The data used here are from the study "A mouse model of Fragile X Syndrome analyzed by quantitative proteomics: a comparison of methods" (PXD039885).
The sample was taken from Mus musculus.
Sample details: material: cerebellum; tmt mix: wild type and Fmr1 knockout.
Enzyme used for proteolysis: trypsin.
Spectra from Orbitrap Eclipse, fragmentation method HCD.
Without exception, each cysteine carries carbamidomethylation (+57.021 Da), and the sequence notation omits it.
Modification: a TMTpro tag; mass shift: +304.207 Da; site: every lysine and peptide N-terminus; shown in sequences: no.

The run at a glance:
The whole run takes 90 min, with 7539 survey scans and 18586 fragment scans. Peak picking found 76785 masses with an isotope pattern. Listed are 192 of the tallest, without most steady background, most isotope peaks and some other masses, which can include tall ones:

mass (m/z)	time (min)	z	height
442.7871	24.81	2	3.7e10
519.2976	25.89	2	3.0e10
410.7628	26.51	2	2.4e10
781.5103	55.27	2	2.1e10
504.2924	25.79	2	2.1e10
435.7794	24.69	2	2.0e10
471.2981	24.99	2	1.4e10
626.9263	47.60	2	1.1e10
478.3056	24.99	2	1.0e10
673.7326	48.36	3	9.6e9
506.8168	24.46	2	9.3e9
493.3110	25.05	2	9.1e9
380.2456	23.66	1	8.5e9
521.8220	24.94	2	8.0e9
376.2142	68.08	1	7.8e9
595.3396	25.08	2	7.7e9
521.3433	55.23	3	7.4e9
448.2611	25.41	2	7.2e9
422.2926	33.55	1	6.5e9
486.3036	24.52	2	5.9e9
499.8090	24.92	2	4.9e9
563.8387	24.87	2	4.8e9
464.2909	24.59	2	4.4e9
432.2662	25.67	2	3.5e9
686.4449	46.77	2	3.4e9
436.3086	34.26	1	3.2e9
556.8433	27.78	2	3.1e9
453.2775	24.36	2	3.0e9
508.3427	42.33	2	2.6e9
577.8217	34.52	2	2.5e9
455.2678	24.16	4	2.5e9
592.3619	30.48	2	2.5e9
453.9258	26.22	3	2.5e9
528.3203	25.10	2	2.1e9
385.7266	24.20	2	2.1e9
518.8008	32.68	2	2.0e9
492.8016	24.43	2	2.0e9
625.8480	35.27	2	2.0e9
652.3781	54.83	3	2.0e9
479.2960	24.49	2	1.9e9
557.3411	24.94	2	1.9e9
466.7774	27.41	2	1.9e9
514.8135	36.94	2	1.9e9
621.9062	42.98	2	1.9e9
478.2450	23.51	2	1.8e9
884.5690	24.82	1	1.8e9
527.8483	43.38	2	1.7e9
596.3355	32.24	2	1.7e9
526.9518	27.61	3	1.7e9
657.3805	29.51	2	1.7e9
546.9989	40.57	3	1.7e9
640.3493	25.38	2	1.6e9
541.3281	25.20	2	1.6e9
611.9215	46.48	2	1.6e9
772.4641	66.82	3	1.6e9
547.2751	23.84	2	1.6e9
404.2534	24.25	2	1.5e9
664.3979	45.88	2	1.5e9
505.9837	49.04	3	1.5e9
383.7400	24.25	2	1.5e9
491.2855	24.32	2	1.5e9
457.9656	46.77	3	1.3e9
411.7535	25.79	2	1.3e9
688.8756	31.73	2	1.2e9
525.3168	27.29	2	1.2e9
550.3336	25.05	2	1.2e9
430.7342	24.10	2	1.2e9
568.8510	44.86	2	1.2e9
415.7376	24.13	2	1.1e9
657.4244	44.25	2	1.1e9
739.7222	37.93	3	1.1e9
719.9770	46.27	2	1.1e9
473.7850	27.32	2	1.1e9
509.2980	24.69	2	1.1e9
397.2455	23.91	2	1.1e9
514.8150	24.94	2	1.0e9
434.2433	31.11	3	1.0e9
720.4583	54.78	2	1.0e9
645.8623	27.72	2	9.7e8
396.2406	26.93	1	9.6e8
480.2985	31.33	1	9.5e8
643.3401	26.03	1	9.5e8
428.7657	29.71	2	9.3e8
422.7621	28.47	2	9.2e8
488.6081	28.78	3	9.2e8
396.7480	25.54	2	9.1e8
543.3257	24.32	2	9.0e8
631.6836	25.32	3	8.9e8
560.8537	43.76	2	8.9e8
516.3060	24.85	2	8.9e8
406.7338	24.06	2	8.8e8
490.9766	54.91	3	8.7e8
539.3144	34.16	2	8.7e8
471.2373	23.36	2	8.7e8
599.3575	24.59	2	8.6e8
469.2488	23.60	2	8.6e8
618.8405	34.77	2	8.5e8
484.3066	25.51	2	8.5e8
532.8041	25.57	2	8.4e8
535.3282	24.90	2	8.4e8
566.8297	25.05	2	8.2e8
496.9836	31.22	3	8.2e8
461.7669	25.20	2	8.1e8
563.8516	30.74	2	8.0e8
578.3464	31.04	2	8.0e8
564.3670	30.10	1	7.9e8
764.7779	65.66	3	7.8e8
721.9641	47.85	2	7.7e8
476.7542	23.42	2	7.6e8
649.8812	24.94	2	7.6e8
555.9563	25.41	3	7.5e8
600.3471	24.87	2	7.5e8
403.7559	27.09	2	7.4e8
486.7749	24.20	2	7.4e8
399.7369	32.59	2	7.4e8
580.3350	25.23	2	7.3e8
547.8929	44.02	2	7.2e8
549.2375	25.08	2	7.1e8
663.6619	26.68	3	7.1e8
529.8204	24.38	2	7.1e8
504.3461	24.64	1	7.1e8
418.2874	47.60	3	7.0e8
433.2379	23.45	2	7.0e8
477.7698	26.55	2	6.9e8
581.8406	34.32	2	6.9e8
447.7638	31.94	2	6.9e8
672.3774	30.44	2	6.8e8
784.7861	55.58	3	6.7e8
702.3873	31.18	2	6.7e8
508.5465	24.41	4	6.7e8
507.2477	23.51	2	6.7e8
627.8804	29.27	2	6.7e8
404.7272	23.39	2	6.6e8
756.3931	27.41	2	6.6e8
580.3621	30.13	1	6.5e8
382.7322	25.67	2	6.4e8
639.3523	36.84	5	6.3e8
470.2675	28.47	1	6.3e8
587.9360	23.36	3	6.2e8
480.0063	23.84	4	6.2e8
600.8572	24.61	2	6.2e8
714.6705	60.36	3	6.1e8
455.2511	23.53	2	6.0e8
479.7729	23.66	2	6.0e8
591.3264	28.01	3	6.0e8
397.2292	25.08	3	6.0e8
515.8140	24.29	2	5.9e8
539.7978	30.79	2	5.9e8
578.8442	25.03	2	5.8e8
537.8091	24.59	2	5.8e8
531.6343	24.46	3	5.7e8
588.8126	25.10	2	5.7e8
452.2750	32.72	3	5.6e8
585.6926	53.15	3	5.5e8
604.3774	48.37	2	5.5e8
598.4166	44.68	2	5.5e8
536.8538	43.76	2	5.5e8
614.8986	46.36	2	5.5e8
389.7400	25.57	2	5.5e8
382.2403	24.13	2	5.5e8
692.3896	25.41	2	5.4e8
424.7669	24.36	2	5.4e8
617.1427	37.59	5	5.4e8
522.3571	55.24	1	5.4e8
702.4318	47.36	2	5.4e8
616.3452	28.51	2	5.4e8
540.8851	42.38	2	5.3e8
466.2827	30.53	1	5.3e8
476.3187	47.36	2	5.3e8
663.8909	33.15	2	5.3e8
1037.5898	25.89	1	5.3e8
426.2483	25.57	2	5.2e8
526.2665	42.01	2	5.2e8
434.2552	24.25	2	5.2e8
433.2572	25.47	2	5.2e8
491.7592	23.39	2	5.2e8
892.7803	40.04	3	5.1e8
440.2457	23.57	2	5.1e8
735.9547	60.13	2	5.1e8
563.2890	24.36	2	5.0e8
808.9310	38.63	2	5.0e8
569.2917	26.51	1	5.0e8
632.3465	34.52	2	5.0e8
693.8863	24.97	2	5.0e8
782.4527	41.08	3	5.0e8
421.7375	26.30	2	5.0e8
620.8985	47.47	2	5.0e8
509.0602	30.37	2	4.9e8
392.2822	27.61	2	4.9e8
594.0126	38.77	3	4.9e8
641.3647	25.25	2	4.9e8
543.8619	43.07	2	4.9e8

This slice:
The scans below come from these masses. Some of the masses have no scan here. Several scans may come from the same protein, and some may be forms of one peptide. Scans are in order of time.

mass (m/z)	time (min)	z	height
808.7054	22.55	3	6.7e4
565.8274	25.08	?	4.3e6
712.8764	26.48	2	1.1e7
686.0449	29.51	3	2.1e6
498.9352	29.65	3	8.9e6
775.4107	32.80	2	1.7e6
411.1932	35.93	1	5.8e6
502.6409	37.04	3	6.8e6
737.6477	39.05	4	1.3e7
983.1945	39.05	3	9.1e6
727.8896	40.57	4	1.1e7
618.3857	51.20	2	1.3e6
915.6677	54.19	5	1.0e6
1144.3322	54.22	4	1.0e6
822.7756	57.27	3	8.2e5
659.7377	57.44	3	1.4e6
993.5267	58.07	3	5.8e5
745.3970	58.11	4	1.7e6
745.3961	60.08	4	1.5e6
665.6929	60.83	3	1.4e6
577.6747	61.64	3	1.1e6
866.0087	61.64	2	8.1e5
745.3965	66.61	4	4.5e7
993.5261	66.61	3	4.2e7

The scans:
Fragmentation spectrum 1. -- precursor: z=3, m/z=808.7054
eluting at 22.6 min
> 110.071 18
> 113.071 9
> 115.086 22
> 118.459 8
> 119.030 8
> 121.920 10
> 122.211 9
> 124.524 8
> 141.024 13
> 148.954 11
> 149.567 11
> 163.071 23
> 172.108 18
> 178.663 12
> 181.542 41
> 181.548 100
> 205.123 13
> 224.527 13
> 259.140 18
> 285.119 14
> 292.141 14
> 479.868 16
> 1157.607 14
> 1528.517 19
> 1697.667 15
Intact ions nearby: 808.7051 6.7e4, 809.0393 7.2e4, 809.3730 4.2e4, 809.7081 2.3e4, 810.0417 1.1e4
Labelled peaks: no ion series assigned
Match: none found

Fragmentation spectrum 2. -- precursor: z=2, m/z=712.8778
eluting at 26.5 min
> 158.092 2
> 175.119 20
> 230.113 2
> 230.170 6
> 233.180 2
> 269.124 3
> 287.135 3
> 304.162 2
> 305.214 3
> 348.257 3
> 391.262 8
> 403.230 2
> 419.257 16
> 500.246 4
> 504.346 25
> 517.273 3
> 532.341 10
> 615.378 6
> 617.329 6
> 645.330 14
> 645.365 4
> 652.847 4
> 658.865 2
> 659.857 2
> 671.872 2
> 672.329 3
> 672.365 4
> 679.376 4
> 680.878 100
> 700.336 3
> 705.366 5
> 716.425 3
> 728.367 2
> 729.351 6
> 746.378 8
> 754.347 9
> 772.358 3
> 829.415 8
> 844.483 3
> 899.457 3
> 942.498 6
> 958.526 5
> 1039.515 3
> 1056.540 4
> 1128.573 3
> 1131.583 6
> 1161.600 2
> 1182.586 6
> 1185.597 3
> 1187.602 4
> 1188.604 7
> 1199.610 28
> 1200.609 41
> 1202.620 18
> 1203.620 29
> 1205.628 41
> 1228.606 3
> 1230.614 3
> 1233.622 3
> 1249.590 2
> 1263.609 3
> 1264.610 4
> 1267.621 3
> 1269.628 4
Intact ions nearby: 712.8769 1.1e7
Labelled peaks:
m/z 680.878: p-CH4SO++
m/z 504.346: a2
m/z 175.119: y1
m/z 419.257: b1
m/z 645.330: y5
m/z 532.341: b2
m/z 391.262: a1
m/z 746.378: y6
m/z 829.415: y7-CH4SO
m/z 729.351: y6-NH3
m/z 942.498: y8-CH4SO
m/z 615.378: b3-CH4SO
m/z 958.526: b6-CH4SO
m/z 500.246: y4-NH3
m/z 679.376: b3
m/z 716.425: b4-CH4SO
m/z 305.214: tag ion
m/z 844.483: b5-CH4SO
m/z 287.135: y2-NH3
m/z 517.273: y4
m/z 158.092: y1-NH3
m/z 304.162: y2
m/z 403.230: y3
m/z 728.367: y6-H2O
Match: NIM(+15.99)TQNVER - very strong
Protein: Vesicle-associated membrane protein 8 (Vamp8, O70404)

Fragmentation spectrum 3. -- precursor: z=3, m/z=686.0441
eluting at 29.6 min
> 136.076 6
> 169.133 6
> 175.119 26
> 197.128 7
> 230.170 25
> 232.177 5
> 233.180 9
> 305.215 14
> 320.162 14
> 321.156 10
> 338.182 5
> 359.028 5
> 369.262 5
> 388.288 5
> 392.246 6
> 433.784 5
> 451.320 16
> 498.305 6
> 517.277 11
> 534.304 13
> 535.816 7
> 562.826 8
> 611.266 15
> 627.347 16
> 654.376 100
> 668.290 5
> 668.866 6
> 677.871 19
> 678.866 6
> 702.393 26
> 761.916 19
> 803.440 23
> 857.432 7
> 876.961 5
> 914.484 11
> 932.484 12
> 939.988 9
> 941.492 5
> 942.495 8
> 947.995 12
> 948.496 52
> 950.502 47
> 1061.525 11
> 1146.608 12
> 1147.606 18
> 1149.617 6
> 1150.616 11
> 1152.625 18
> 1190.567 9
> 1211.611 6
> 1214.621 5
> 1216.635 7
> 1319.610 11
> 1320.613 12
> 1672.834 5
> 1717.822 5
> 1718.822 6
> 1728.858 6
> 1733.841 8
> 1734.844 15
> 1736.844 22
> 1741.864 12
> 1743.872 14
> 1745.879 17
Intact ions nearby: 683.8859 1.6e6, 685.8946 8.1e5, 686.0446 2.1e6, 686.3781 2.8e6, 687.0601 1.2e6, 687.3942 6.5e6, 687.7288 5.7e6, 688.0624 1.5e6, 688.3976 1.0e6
Labelled peaks:
m/z 702.393: y6
m/z 175.119: y1
m/z 803.440: y7
m/z 761.916: b8++
m/z 677.871: b6++
m/z 627.347: b5++
m/z 305.215: tag ion
m/z 534.304: y4
m/z 932.484: y8
m/z 1320.613: y11 iso1
m/z 517.277: y4-NH3
m/z 1319.610: y11
m/z 1061.525: y9
m/z 321.156: y2-NH3
m/z 1190.567: y10
m/z 562.826: b4++
m/z 668.866: b6-H2O++
m/z 498.305: b3++
m/z 136.076: imm. Y
m/z 433.784: b2++
m/z 369.262: b1++
m/z 338.182: y2
Match: KEEEETPAPVYR - very strong
Protein: E3 ubiquitin-protein ligase HERC2 (Herc2, Q4U2R1)

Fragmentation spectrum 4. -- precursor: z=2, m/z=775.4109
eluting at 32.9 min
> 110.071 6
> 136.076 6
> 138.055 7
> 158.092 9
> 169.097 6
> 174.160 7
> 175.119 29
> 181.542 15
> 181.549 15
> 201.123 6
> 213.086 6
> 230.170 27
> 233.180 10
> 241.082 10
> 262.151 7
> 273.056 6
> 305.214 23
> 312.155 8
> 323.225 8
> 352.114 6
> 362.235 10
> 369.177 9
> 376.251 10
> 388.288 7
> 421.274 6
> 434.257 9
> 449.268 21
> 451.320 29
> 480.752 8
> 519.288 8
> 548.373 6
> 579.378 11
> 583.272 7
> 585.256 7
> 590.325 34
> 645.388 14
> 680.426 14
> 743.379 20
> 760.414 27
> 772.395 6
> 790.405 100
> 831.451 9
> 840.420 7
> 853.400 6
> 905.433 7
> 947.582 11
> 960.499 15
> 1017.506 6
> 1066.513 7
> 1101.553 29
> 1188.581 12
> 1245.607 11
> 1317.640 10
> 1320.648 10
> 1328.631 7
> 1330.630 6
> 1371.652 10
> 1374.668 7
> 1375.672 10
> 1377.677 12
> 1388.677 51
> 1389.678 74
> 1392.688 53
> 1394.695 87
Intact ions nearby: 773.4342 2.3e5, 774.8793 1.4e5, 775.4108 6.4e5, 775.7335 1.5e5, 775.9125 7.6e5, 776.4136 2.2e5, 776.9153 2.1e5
Labelled peaks:
m/z 790.405: y8
m/z 590.325: y6
m/z 175.119: y1
m/z 1101.553: y11
m/z 760.414: b5
m/z 305.214: tag ion
m/z 449.268: b2
m/z 960.499: b7
m/z 645.388: b4
m/z 1188.581: y12
m/z 362.235: b1
m/z 831.451: b6
m/z 158.092: y1-NH3
m/z 312.155: PVD internal
m/z 519.288: y5
m/z 583.272: PVDAEA internal
m/z 905.433: y9
m/z 262.151: y2
m/z 421.274: a2
m/z 772.395: y8-H2O
Match: GSPVDAEASGLSR - very strong
Protein: Rho guanine nucleotide exchange factor 40 (Arhgef40, Q3UPH7)

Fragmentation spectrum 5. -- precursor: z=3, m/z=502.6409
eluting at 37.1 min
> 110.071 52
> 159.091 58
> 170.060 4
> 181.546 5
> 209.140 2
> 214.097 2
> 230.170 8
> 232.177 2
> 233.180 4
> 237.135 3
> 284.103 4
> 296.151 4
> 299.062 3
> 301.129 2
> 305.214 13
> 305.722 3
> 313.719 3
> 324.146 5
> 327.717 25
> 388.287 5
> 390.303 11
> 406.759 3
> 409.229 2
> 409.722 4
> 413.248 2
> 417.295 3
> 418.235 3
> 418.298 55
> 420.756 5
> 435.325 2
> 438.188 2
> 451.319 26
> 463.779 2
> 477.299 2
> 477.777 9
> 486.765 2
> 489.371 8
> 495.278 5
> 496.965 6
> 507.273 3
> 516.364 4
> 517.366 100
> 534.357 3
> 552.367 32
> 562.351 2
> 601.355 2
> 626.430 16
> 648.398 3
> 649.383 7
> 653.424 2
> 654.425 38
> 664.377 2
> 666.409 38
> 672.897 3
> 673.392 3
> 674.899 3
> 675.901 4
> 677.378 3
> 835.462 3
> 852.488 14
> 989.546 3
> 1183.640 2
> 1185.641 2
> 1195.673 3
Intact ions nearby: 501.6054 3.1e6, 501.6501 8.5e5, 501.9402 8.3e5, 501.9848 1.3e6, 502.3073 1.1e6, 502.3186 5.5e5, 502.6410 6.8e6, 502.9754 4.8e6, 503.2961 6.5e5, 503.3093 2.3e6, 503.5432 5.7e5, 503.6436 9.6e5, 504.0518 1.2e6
Labelled peaks:
m/z 517.366: b2
m/z 159.091: imm. W
m/z 418.298: b1
m/z 110.071: imm. H
m/z 666.409: y3
m/z 654.425: b3
m/z 552.367: y2
m/z 451.319: y1
m/z 327.717: b3++
m/z 626.430: a3
m/z 852.488: y4
m/z 305.214: tag ion
m/z 390.303: a1
m/z 477.777: b5++
m/z 489.371: a2
m/z 649.383: y3-NH3
m/z 496.965: p-NH3+++
m/z 324.146: HW internal
m/z 495.278: y5++
m/z 420.756: b4++
m/z 296.151: HW-CO internal
m/z 989.546: y5
m/z 835.462: y4-NH3
m/z 418.235: y4-NH3++
m/z 648.398: y3-H2O
m/z 237.135: VH internal
m/z 534.357: y2-H2O
m/z 301.129: WN internal
m/z 209.140: VH-CO internal
m/z 438.188: HWN internal
m/z 486.765: y5-NH3++
Match: LVHWNTK - very strong
Protein: Carbonic anhydrase 2 (Ca2, P00920)

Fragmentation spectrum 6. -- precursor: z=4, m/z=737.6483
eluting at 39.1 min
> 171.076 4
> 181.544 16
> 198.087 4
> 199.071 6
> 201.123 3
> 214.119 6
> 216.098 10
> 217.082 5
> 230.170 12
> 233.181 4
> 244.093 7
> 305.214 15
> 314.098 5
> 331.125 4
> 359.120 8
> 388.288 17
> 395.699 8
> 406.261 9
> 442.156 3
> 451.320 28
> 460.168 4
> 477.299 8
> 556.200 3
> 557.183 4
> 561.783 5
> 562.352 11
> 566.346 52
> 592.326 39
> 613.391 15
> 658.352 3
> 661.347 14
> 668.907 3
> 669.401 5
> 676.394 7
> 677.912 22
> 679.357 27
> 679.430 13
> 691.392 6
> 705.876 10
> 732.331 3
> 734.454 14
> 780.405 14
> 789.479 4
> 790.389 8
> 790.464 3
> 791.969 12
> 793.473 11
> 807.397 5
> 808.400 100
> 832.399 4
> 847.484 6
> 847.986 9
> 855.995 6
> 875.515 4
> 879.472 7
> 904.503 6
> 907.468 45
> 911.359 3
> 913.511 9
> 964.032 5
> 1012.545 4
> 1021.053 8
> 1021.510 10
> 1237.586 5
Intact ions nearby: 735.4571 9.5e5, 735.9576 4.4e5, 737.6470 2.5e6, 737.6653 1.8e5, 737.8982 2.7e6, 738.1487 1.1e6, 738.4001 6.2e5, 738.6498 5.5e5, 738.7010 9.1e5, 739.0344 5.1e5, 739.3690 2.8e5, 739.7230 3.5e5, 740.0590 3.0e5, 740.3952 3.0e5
Labelled peaks:
m/z 808.400: b5
m/z 566.346: y2
m/z 907.468: b6
m/z 592.326: b3
m/z 451.320: y1
m/z 679.357: b4
m/z 677.912: y6++
m/z 305.214: tag ion
m/z 613.391: y5++
m/z 780.405: a5
m/z 734.454: y7++
m/z 661.347: b4-H2O
m/z 679.430: y3
m/z 791.969: y8++
m/z 793.473: y4
m/z 562.352: EK internal
m/z 216.098: NT internal
m/z 1021.510: b7
m/z 847.986: y9-NH3++ iso1
m/z 913.511: y10++
m/z 406.261: b1
m/z 790.389: b5-H2O
m/z 1021.053: y12++
m/z 477.299: b2
m/z 359.120: DQD internal
m/z 244.093: DQ internal
m/z 879.472: a6
m/z 676.394: EKN internal
m/z 199.071: SE-H2O internal
m/z 855.995: y9++
m/z 214.119: VN internal
m/z 847.484: y9-NH3++
m/z 904.503: y10-H2O++
m/z 1237.586: b9
m/z 217.082: SE internal
m/z 669.401: y6-NH3++
m/z 964.032: y11++
m/z 331.125: NTD internal
m/z 460.168: TDQD internal
m/z 198.087: NT-H2O internal
m/z 789.479: IEKN internal
m/z 1012.545: y12-NH3++
m/z 790.464: DIEK internal
m/z 668.907: y6-H2O++
Match: TADSEVNTDQDIEKNLDK - very strong
Protein: RING finger protein 214 (Rnf214, Q8BFU3)

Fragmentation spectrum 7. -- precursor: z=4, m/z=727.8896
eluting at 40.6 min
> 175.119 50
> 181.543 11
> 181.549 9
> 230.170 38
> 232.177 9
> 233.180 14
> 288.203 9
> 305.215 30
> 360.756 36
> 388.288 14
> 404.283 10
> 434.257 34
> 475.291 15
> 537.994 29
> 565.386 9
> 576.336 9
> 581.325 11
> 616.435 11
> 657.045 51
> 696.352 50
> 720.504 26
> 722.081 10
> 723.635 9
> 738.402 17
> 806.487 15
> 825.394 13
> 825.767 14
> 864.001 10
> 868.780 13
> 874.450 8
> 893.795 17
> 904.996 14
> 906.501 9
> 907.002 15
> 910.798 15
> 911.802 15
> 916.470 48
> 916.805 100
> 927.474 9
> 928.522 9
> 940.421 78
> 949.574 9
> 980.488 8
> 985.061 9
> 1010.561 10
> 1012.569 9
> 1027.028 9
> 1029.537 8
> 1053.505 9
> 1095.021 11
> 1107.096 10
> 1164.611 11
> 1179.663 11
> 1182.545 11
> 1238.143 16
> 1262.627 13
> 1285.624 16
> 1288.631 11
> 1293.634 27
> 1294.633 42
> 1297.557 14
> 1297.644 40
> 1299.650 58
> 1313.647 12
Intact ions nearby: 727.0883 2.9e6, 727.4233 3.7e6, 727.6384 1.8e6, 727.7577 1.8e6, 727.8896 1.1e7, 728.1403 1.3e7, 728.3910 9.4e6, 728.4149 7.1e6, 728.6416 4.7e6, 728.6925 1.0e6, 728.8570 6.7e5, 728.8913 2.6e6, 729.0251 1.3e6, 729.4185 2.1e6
Labelled peaks:
m/z 940.421: b5
m/z 657.045: y11+++
m/z 175.119: y1
m/z 696.352: b3
m/z 360.756: y3++
m/z 434.257: b1
m/z 305.215: tag ion
m/z 537.994: y8+++
m/z 720.504: y3
m/z 738.402: y13+++
m/z 1238.143: y15++
m/z 475.291: y5++
m/z 806.487: y8++
m/z 825.767: y15+++
m/z 825.394: b4
m/z 1095.021: b13++
m/z 581.325: b2
m/z 1164.611: y14++
m/z 1182.545: b7
m/z 1179.663: y7
m/z 864.001: y9++
m/z 1107.096: y13++
m/z 1053.505: b6
m/z 949.574: y5
m/z 985.061: y11++
m/z 723.635: p-NH3++++
m/z 928.522: y10++
m/z 576.336: y9+++
m/z 288.203: y2
m/z 874.450: b14+++
m/z 980.488: b11++
Match: EFDEDLEDKTENDKIR - very strong
Protein: Neuronal-specific septin-3 (Septin3, Q9Z1S5)

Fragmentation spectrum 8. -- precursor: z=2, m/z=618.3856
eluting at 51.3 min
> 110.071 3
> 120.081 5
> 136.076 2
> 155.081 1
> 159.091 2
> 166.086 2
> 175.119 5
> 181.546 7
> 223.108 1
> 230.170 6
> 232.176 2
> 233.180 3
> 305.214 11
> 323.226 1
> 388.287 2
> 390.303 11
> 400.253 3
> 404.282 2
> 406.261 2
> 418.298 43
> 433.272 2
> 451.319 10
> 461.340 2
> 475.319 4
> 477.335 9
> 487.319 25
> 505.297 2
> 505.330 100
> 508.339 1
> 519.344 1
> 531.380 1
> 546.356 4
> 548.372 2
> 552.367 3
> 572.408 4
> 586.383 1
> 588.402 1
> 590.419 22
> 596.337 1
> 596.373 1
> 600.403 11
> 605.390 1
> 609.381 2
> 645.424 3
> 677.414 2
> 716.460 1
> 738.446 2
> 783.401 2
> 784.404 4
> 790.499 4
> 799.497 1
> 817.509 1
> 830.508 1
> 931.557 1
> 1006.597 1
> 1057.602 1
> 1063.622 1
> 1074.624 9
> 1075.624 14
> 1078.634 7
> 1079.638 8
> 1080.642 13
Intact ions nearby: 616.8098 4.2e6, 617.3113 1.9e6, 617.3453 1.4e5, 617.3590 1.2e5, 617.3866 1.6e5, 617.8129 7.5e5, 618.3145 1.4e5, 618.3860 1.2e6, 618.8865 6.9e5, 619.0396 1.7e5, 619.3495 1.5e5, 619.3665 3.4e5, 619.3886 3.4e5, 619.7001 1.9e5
Labelled peaks:
m/z 305.214: tag ion
m/z 175.119: y1
m/z 790.499: b5
m/z 609.381: p-H2O++
m/z 677.414: b4
m/z 406.261: b1
m/z 830.508: y8
m/z 519.344: b2
Match: TLSALLTGR - strong
Protein: Rho guanine nucleotide exchange factor 40 (Arhgef40, Q3UPH7)

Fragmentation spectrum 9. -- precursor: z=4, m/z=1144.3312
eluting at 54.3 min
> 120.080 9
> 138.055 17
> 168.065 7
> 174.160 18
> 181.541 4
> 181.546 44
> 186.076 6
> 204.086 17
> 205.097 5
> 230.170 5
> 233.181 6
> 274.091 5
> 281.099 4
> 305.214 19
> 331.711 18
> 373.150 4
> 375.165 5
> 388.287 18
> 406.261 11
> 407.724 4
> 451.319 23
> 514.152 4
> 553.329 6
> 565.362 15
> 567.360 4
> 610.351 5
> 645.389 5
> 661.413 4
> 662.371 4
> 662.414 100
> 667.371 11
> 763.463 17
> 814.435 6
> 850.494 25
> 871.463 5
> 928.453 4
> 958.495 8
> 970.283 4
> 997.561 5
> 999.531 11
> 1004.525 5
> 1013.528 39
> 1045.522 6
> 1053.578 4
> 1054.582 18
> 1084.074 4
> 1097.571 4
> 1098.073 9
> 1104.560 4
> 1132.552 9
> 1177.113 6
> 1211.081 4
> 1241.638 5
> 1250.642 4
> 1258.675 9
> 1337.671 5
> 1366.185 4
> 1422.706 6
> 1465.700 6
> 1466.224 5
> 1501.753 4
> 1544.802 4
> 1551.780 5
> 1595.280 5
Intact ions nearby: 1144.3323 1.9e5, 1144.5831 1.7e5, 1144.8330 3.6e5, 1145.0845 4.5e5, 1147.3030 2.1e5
Labelled peaks:
m/z 662.414: y3
m/z 1013.528: b14++
m/z 850.494: y5
m/z 451.319: y1
m/z 305.214: tag ion
m/z 1054.582: y7
m/z 331.711: y3++
m/z 763.463: y4
m/z 565.362: y2
m/z 667.371: b4
m/z 406.261: b1
m/z 1258.675: y9
m/z 120.080: imm. F
m/z 1098.073: b16++ iso1
m/z 1132.552: b9
m/z 958.495: b7
m/z 1045.522: b8
m/z 814.435: b5
m/z 1422.706: b24++
m/z 553.329: b2
m/z 1465.700: b12
m/z 645.389: y3-NH3
m/z 1241.638: y9-NH3
m/z 997.561: y6
m/z 1004.525: b14-H2O++
m/z 205.097: FG internal
m/z 1466.224: b25++
m/z 610.351: b3
m/z 871.463: b6
m/z 1104.560: a9
m/z 1544.802: y12
m/z 1097.571: b16++
Match: TFGGFGSSSFGEQKPAGTFSSGGGSVASQGFGFSTPNK - very strong
Protein: Nuclear pore complex protein Nup214 (Nup214, Q80U93)

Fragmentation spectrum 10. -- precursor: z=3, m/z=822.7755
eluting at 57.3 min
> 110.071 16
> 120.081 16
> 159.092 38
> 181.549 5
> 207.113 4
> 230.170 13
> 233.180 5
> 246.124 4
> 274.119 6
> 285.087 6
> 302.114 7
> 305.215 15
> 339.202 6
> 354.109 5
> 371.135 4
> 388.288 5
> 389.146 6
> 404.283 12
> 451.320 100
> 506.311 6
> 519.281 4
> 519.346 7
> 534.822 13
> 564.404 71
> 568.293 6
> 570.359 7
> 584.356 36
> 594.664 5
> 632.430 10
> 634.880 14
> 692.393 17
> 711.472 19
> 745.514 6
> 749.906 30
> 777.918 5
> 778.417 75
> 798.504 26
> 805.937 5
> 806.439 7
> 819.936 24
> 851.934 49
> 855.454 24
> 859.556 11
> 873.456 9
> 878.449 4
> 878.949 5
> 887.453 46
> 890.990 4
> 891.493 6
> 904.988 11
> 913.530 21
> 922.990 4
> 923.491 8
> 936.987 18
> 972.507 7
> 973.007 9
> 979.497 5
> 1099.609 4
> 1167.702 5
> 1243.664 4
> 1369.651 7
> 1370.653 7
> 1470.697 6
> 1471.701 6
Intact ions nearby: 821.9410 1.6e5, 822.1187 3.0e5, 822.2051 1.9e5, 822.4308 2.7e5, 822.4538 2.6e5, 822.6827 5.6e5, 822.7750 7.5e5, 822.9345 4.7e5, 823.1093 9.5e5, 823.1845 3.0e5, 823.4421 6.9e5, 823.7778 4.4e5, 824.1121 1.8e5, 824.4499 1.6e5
Labelled peaks:
m/z 159.092: imm. W
m/z 110.071: imm. H
m/z 120.081: imm. F
m/z 305.215: tag ion
m/z 859.556: b5
m/z 632.430: b3
m/z 1370.653: y10 iso1
m/z 1369.651: y10
m/z 519.346: b2
m/z 1471.701: y11 iso1
m/z 745.514: b4
m/z 1470.697: y11
m/z 979.497: y7
m/z 878.449: y6
m/z 246.124: y3-NH3++
Match: TILLNHTFNETQIEWFR - moderate
Protein: Aconitate hydratase, mitochondrial (Aco2, Q99KI0), if the peptide is right

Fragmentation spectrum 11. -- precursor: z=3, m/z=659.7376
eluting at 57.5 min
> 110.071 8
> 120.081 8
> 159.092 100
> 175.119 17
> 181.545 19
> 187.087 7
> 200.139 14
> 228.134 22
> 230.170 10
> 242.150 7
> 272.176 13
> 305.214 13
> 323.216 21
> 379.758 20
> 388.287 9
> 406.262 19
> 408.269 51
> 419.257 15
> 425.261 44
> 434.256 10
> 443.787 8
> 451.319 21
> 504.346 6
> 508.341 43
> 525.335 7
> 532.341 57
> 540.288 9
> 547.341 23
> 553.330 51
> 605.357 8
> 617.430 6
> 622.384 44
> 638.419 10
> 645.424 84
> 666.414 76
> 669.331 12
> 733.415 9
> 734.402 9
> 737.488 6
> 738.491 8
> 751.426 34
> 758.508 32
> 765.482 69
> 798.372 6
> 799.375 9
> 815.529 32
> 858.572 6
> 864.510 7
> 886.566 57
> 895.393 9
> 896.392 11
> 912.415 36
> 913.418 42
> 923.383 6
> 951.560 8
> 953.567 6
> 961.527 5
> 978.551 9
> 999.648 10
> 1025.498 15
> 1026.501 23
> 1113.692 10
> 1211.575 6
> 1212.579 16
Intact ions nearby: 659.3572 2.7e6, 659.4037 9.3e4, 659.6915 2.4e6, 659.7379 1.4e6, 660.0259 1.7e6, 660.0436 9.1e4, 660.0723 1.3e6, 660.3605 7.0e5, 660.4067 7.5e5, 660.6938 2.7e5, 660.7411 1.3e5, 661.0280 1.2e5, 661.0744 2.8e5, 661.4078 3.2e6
Labelled peaks:
m/z 645.424: b3
m/z 532.341: b2
m/z 886.566: b6
m/z 622.384: y3
m/z 508.341: y2
m/z 751.426: y4
m/z 758.508: b4
m/z 815.529: b5
m/z 451.319: y1
m/z 419.257: b1
m/z 305.214: tag ion
m/z 999.648: b7
m/z 1113.692: b8
m/z 978.551: y6
m/z 733.415: y4-H2O
m/z 734.402: y4-NH3
m/z 605.357: y3-NH3
m/z 864.510: y5
m/z 242.150: IGA internal
m/z 504.346: a2
m/z 617.430: a3
m/z 858.572: a6
m/z 961.527: y6-NH3
Match: NLLIGAINIENGK - very strong
Protein: Aconitate hydratase, mitochondrial (Aco2, Q99KI0)

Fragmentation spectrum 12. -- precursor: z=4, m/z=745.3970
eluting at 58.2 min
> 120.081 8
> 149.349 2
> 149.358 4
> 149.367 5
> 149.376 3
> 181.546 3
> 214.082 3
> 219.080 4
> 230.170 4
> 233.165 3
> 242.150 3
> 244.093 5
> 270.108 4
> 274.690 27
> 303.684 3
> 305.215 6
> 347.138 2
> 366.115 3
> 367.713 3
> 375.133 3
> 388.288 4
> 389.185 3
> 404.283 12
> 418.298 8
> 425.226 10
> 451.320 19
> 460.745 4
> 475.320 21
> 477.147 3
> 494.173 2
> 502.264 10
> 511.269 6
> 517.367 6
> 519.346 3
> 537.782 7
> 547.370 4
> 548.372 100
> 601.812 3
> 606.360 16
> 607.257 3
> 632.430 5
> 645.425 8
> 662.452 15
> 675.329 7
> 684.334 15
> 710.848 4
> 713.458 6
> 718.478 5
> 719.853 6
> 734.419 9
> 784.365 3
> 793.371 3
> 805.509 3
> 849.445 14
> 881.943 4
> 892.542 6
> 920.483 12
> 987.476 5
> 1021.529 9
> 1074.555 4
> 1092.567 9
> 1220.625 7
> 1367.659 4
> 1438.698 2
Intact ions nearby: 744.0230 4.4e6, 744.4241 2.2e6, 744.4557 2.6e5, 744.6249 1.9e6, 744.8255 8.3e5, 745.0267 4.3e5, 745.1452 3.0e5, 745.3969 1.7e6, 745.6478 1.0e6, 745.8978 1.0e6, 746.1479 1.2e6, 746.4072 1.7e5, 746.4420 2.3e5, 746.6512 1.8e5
Labelled peaks:
m/z 548.372: y2
m/z 274.690: y2++
m/z 475.320: b2
m/z 451.320: y1
m/z 606.360: b3
m/z 849.445: b5
m/z 404.283: b1
m/z 920.483: b6
m/z 1021.529: b7
m/z 734.419: b4
m/z 1092.567: b8
m/z 120.081: imm. F
m/z 1220.625: b9
m/z 892.542: y6
m/z 305.215: tag ion
m/z 244.093: QD internal
m/z 718.478: y4
m/z 1074.555: b8-H2O
m/z 219.080: M(+15.99)A internal
m/z 1367.659: b10
m/z 389.185: M(+15.99)LQ internal
m/z 366.115: M(+15.99)AM(+15.99) internal
m/z 375.133: MQD internal
m/z 805.509: y5
m/z 242.150: LQ internal
m/z 1438.698: b11
m/z 347.138: AQM(+15.99) internal
m/z 494.173: QM(+15.99)AM(+15.99) internal
Match: VAMQDATAQM(+15.99)AM(+15.99)LQFISSGLPK - very strong
Protein: Aconitate hydratase, mitochondrial (Aco2, Q99KI0)

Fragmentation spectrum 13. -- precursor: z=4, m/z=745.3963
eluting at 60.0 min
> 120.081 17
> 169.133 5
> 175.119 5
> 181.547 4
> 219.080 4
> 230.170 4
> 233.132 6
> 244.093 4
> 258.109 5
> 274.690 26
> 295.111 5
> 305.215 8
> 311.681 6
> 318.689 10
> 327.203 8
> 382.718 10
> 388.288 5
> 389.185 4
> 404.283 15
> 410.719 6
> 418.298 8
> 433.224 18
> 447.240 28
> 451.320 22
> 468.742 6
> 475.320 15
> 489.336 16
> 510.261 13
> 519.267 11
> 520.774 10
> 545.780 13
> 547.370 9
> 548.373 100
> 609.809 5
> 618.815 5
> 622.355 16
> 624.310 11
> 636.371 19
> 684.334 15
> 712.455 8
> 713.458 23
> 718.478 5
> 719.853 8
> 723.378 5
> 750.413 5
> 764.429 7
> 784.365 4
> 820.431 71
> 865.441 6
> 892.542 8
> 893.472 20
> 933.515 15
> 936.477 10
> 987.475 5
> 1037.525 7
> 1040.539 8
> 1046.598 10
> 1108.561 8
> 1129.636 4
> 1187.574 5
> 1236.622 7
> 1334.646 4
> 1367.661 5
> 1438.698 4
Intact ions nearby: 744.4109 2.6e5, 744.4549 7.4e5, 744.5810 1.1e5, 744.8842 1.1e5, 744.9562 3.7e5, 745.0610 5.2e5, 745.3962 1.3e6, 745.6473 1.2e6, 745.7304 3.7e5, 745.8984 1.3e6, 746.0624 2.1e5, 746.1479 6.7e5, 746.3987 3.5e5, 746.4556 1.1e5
Same precursor as scan 12, but 2 min later. A modification may sit on another residue here, which would move the fragments between the two sites. Shared peaks include that scan's b2, b10, b11, y1, y2, y2++, y4 and y6.
Labelled peaks:
m/z 548.373: y2
m/z 274.690: y2++
m/z 451.320: y1
m/z 120.081: imm. F
m/z 622.355: b3
m/z 475.320: b2
m/z 404.283: b1
m/z 936.477: b6
m/z 1108.561: b8
m/z 892.542: y6
m/z 305.215: tag ion
m/z 1236.622: b9
m/z 1037.525: b7
m/z 865.441: b5
m/z 1367.661: b10
m/z 750.413: b4
m/z 718.478: y4
m/z 1438.698: b11
m/z 389.185: M(+15.99)LQ internal
Match: VAM(+15.99)QDATAQMAM(+15.99)LQFISSGLPK - very strong
Protein: Aconitate hydratase, mitochondrial (Aco2, Q99KI0)
Likely co-fragmented peptide: LAM(+15.99)QEFM(+15.99)ILPVGASSFR, charge 3, m/z 745.06; its peaks: y1 175.119, b2 489.336, y6 624.310, b3 636.371, y7 723.378, b4 764.429, y8 820.431, b5 893.472, y9 933.515, b6 1040.539, y10 1046.598, b7 1187.574

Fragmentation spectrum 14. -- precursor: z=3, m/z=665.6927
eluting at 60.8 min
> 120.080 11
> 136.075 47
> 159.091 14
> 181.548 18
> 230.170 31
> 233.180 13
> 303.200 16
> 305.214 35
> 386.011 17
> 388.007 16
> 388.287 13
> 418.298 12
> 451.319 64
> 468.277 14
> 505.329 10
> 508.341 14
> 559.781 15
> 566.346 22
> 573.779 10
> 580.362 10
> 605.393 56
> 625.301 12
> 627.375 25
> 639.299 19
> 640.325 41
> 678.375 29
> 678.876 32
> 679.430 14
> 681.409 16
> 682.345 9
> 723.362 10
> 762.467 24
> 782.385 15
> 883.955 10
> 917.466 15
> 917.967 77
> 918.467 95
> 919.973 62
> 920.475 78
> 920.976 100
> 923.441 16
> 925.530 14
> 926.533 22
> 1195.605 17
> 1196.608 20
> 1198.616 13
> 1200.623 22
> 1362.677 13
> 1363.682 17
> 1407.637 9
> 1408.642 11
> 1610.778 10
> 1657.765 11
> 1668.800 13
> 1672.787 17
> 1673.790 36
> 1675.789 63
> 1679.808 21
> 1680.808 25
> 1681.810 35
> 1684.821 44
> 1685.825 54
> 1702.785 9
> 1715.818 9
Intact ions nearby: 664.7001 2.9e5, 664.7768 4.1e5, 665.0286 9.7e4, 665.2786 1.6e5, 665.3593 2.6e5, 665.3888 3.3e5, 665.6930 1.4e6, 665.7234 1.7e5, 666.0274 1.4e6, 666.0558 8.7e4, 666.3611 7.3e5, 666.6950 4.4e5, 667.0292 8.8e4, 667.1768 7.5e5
Labelled peaks: no ion series assigned
Match: unknown

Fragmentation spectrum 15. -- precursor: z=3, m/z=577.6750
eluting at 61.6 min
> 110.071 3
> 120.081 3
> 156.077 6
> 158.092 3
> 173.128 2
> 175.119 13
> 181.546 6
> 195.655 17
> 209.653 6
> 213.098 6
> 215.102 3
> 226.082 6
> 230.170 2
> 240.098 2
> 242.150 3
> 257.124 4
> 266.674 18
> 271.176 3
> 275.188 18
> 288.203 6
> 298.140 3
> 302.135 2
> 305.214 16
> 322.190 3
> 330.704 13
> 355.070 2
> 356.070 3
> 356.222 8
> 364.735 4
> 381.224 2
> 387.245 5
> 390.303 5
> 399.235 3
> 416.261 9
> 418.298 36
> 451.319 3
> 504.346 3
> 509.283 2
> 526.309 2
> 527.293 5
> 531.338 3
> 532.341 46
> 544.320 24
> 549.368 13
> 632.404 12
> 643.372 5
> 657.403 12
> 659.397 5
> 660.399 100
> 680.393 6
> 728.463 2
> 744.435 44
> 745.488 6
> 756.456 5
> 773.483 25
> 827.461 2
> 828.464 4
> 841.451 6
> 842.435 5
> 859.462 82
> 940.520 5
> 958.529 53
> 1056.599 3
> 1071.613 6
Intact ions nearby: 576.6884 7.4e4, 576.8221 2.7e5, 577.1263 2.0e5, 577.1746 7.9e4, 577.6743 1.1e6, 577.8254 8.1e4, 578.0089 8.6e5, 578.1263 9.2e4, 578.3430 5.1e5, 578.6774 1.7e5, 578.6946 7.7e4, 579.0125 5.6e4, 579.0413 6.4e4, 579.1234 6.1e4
Labelled peaks:
m/z 660.399: b3
m/z 859.462: y7
m/z 958.529: y8
m/z 532.341: b2
m/z 744.435: y6
m/z 418.298: b1
m/z 773.483: b4
m/z 544.320: y4
m/z 305.214: tag ion
m/z 175.119: y1
m/z 632.404: a3
m/z 657.403: y5
m/z 416.261: y3
m/z 1071.613: y9
m/z 288.203: y2
m/z 841.451: y7-H2O
m/z 745.488: a4
m/z 390.303: a1
m/z 940.520: y8-H2O
m/z 527.293: y4-NH3
m/z 643.372: b3-NH3
m/z 842.435: y7-NH3
m/z 756.456: b4-NH3
m/z 257.124: QQ internal
m/z 271.176: y2-NH3
m/z 399.235: y3-NH3
m/z 242.150: QL internal
m/z 158.092: y1-NH3
m/z 504.346: a2
m/z 1056.599: b7-H2O
m/z 215.102: VD internal
m/z 302.135: VDS internal
m/z 526.309: y4-H2O
Match: LNQLVDSLQQLR - very strong
Protein: Nuclear pore complex protein Nup214 (Nup214, Q80U93)

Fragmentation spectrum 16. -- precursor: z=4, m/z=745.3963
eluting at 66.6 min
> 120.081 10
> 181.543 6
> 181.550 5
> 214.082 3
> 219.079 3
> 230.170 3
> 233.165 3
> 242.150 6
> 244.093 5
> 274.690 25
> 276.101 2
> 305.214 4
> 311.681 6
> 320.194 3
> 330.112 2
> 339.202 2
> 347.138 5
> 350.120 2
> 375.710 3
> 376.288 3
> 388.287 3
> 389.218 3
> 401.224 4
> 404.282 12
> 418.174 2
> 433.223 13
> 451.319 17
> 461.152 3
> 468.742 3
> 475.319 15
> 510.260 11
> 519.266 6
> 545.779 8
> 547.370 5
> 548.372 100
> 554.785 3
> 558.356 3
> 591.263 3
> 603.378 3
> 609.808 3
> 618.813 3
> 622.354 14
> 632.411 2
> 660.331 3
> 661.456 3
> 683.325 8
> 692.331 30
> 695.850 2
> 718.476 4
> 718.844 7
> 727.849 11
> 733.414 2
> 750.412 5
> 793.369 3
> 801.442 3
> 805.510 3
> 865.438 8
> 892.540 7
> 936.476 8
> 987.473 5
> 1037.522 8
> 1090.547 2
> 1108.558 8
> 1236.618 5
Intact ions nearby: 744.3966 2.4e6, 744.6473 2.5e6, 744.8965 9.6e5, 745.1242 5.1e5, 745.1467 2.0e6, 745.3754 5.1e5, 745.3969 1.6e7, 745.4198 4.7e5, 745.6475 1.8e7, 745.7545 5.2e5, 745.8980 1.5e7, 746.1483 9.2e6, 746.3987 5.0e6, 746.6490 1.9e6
The same precursor as scan 13, but 7 min later. A modification may sit on another residue here, which would move the fragments between the two sites. Recurring here: scan 13's b7, b8, b9, y1, y2, y2++, y4 and y6.
Labelled peaks:
m/z 548.372: y2
m/z 274.690: y2++
m/z 451.319: y1
m/z 475.319: b2
m/z 622.354: b3
m/z 404.282: b1
m/z 120.081: imm. F
m/z 936.476: b6
m/z 865.438: b5
m/z 1108.558: b8
m/z 1037.522: b7
m/z 892.540: y6
m/z 242.150: LQ internal
m/z 347.138: AM(+15.99)Q internal
m/z 750.412: b4
m/z 1236.618: b9
m/z 244.093: QD internal
m/z 305.214: tag ion
m/z 718.476: y4
m/z 219.079: AM(+15.99) internal
m/z 801.442: b5-CH4SO
m/z 558.356: b3-CH4SO
m/z 661.456: y3
m/z 805.510: y5
m/z 389.218: LQF internal
m/z 376.288: a1
m/z 350.120: M(+15.99)AM internal
m/z 276.101: M(+15.99)Q internal
m/z 418.174: AQM(+15.99)A internal
m/z 1090.547: b8-H2O
Match: VAM(+15.99)QDATAQM(+15.99)AMLQFISSGLPK - very strong
Protein: Aconitate hydratase, mitochondrial (Aco2, Q99KI0)

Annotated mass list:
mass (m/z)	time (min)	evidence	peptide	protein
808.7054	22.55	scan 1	unassigned	-
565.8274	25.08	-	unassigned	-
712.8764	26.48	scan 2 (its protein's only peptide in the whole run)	NIM(+15.99)TQNVER	Vamp8 (rests on one peptide)
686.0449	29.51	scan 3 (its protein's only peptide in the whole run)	KEEEETPAPVYR	Herc2 (rests on one peptide)
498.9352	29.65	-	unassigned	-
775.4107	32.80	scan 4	GSPVDAEASGLSR	Arhgef40
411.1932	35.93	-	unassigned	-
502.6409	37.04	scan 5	LVHWNTK	Ca2
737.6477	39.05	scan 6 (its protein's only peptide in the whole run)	TADSEVNTDQDIEKNLDK	Rnf214 (rests on one peptide)
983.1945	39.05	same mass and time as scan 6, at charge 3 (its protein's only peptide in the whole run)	TADSEVNTDQDIEKNLDK	Rnf214 (rests on one peptide)
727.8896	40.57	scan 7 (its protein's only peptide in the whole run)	EFDEDLEDKTENDKIR	Septin3 (rests on one peptide)
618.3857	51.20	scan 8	TLSALLTGR	Arhgef40
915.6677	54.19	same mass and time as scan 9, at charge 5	TFGGFGSSSFGEQKPAGTFSSGGGSVASQGFGFSTPNK	Nup214
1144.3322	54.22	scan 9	TFGGFGSSSFGEQKPAGTFSSGGGSVASQGFGFSTPNK	Nup214
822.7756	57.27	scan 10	TILLNHTFNETQIEWFR (uncertain)	Aco2, if the peptide is right
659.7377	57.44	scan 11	NLLIGAINIENGK	Aco2
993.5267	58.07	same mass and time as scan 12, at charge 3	VAMQDATAQM(+15.99)AM(+15.99)LQFISSGLPK	Aco2
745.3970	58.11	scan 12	VAMQDATAQM(+15.99)AM(+15.99)LQFISSGLPK	Aco2
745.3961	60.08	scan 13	VAM(+15.99)QDATAQMAM(+15.99)LQFISSGLPK	Aco2
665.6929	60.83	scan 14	unassigned	-
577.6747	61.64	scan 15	LNQLVDSLQQLR	Nup214
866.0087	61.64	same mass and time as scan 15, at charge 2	LNQLVDSLQQLR	Nup214
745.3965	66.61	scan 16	VAM(+15.99)QDATAQM(+15.99)AMLQFISSGLPK	Aco2
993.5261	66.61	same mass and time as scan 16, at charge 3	VAM(+15.99)QDATAQM(+15.99)AMLQFISSGLPK	Aco2

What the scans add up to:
- Scans 4 and 8: 2 peptides of Rho guanine nucleotide exchange factor 40 (Arhgef40, Q3UPH7). These scans cover residues 254-266 and 1404-1412 of its 1517 residues.
- Scans 9 and 15: 2 peptides of Nuclear pore complex protein Nup214 (Nup214, Q80U93). These scans cover residues 869-880 and 1924-1961 of its 2085 residues.
- Scans 11, 12, 13 and 16: 2 peptides of Aconitate hydratase, mitochondrial (Aco2, Q99KI0). These scans cover residues 96-117 and 616-628 of its 780 residues. Scan 10 may belong here too.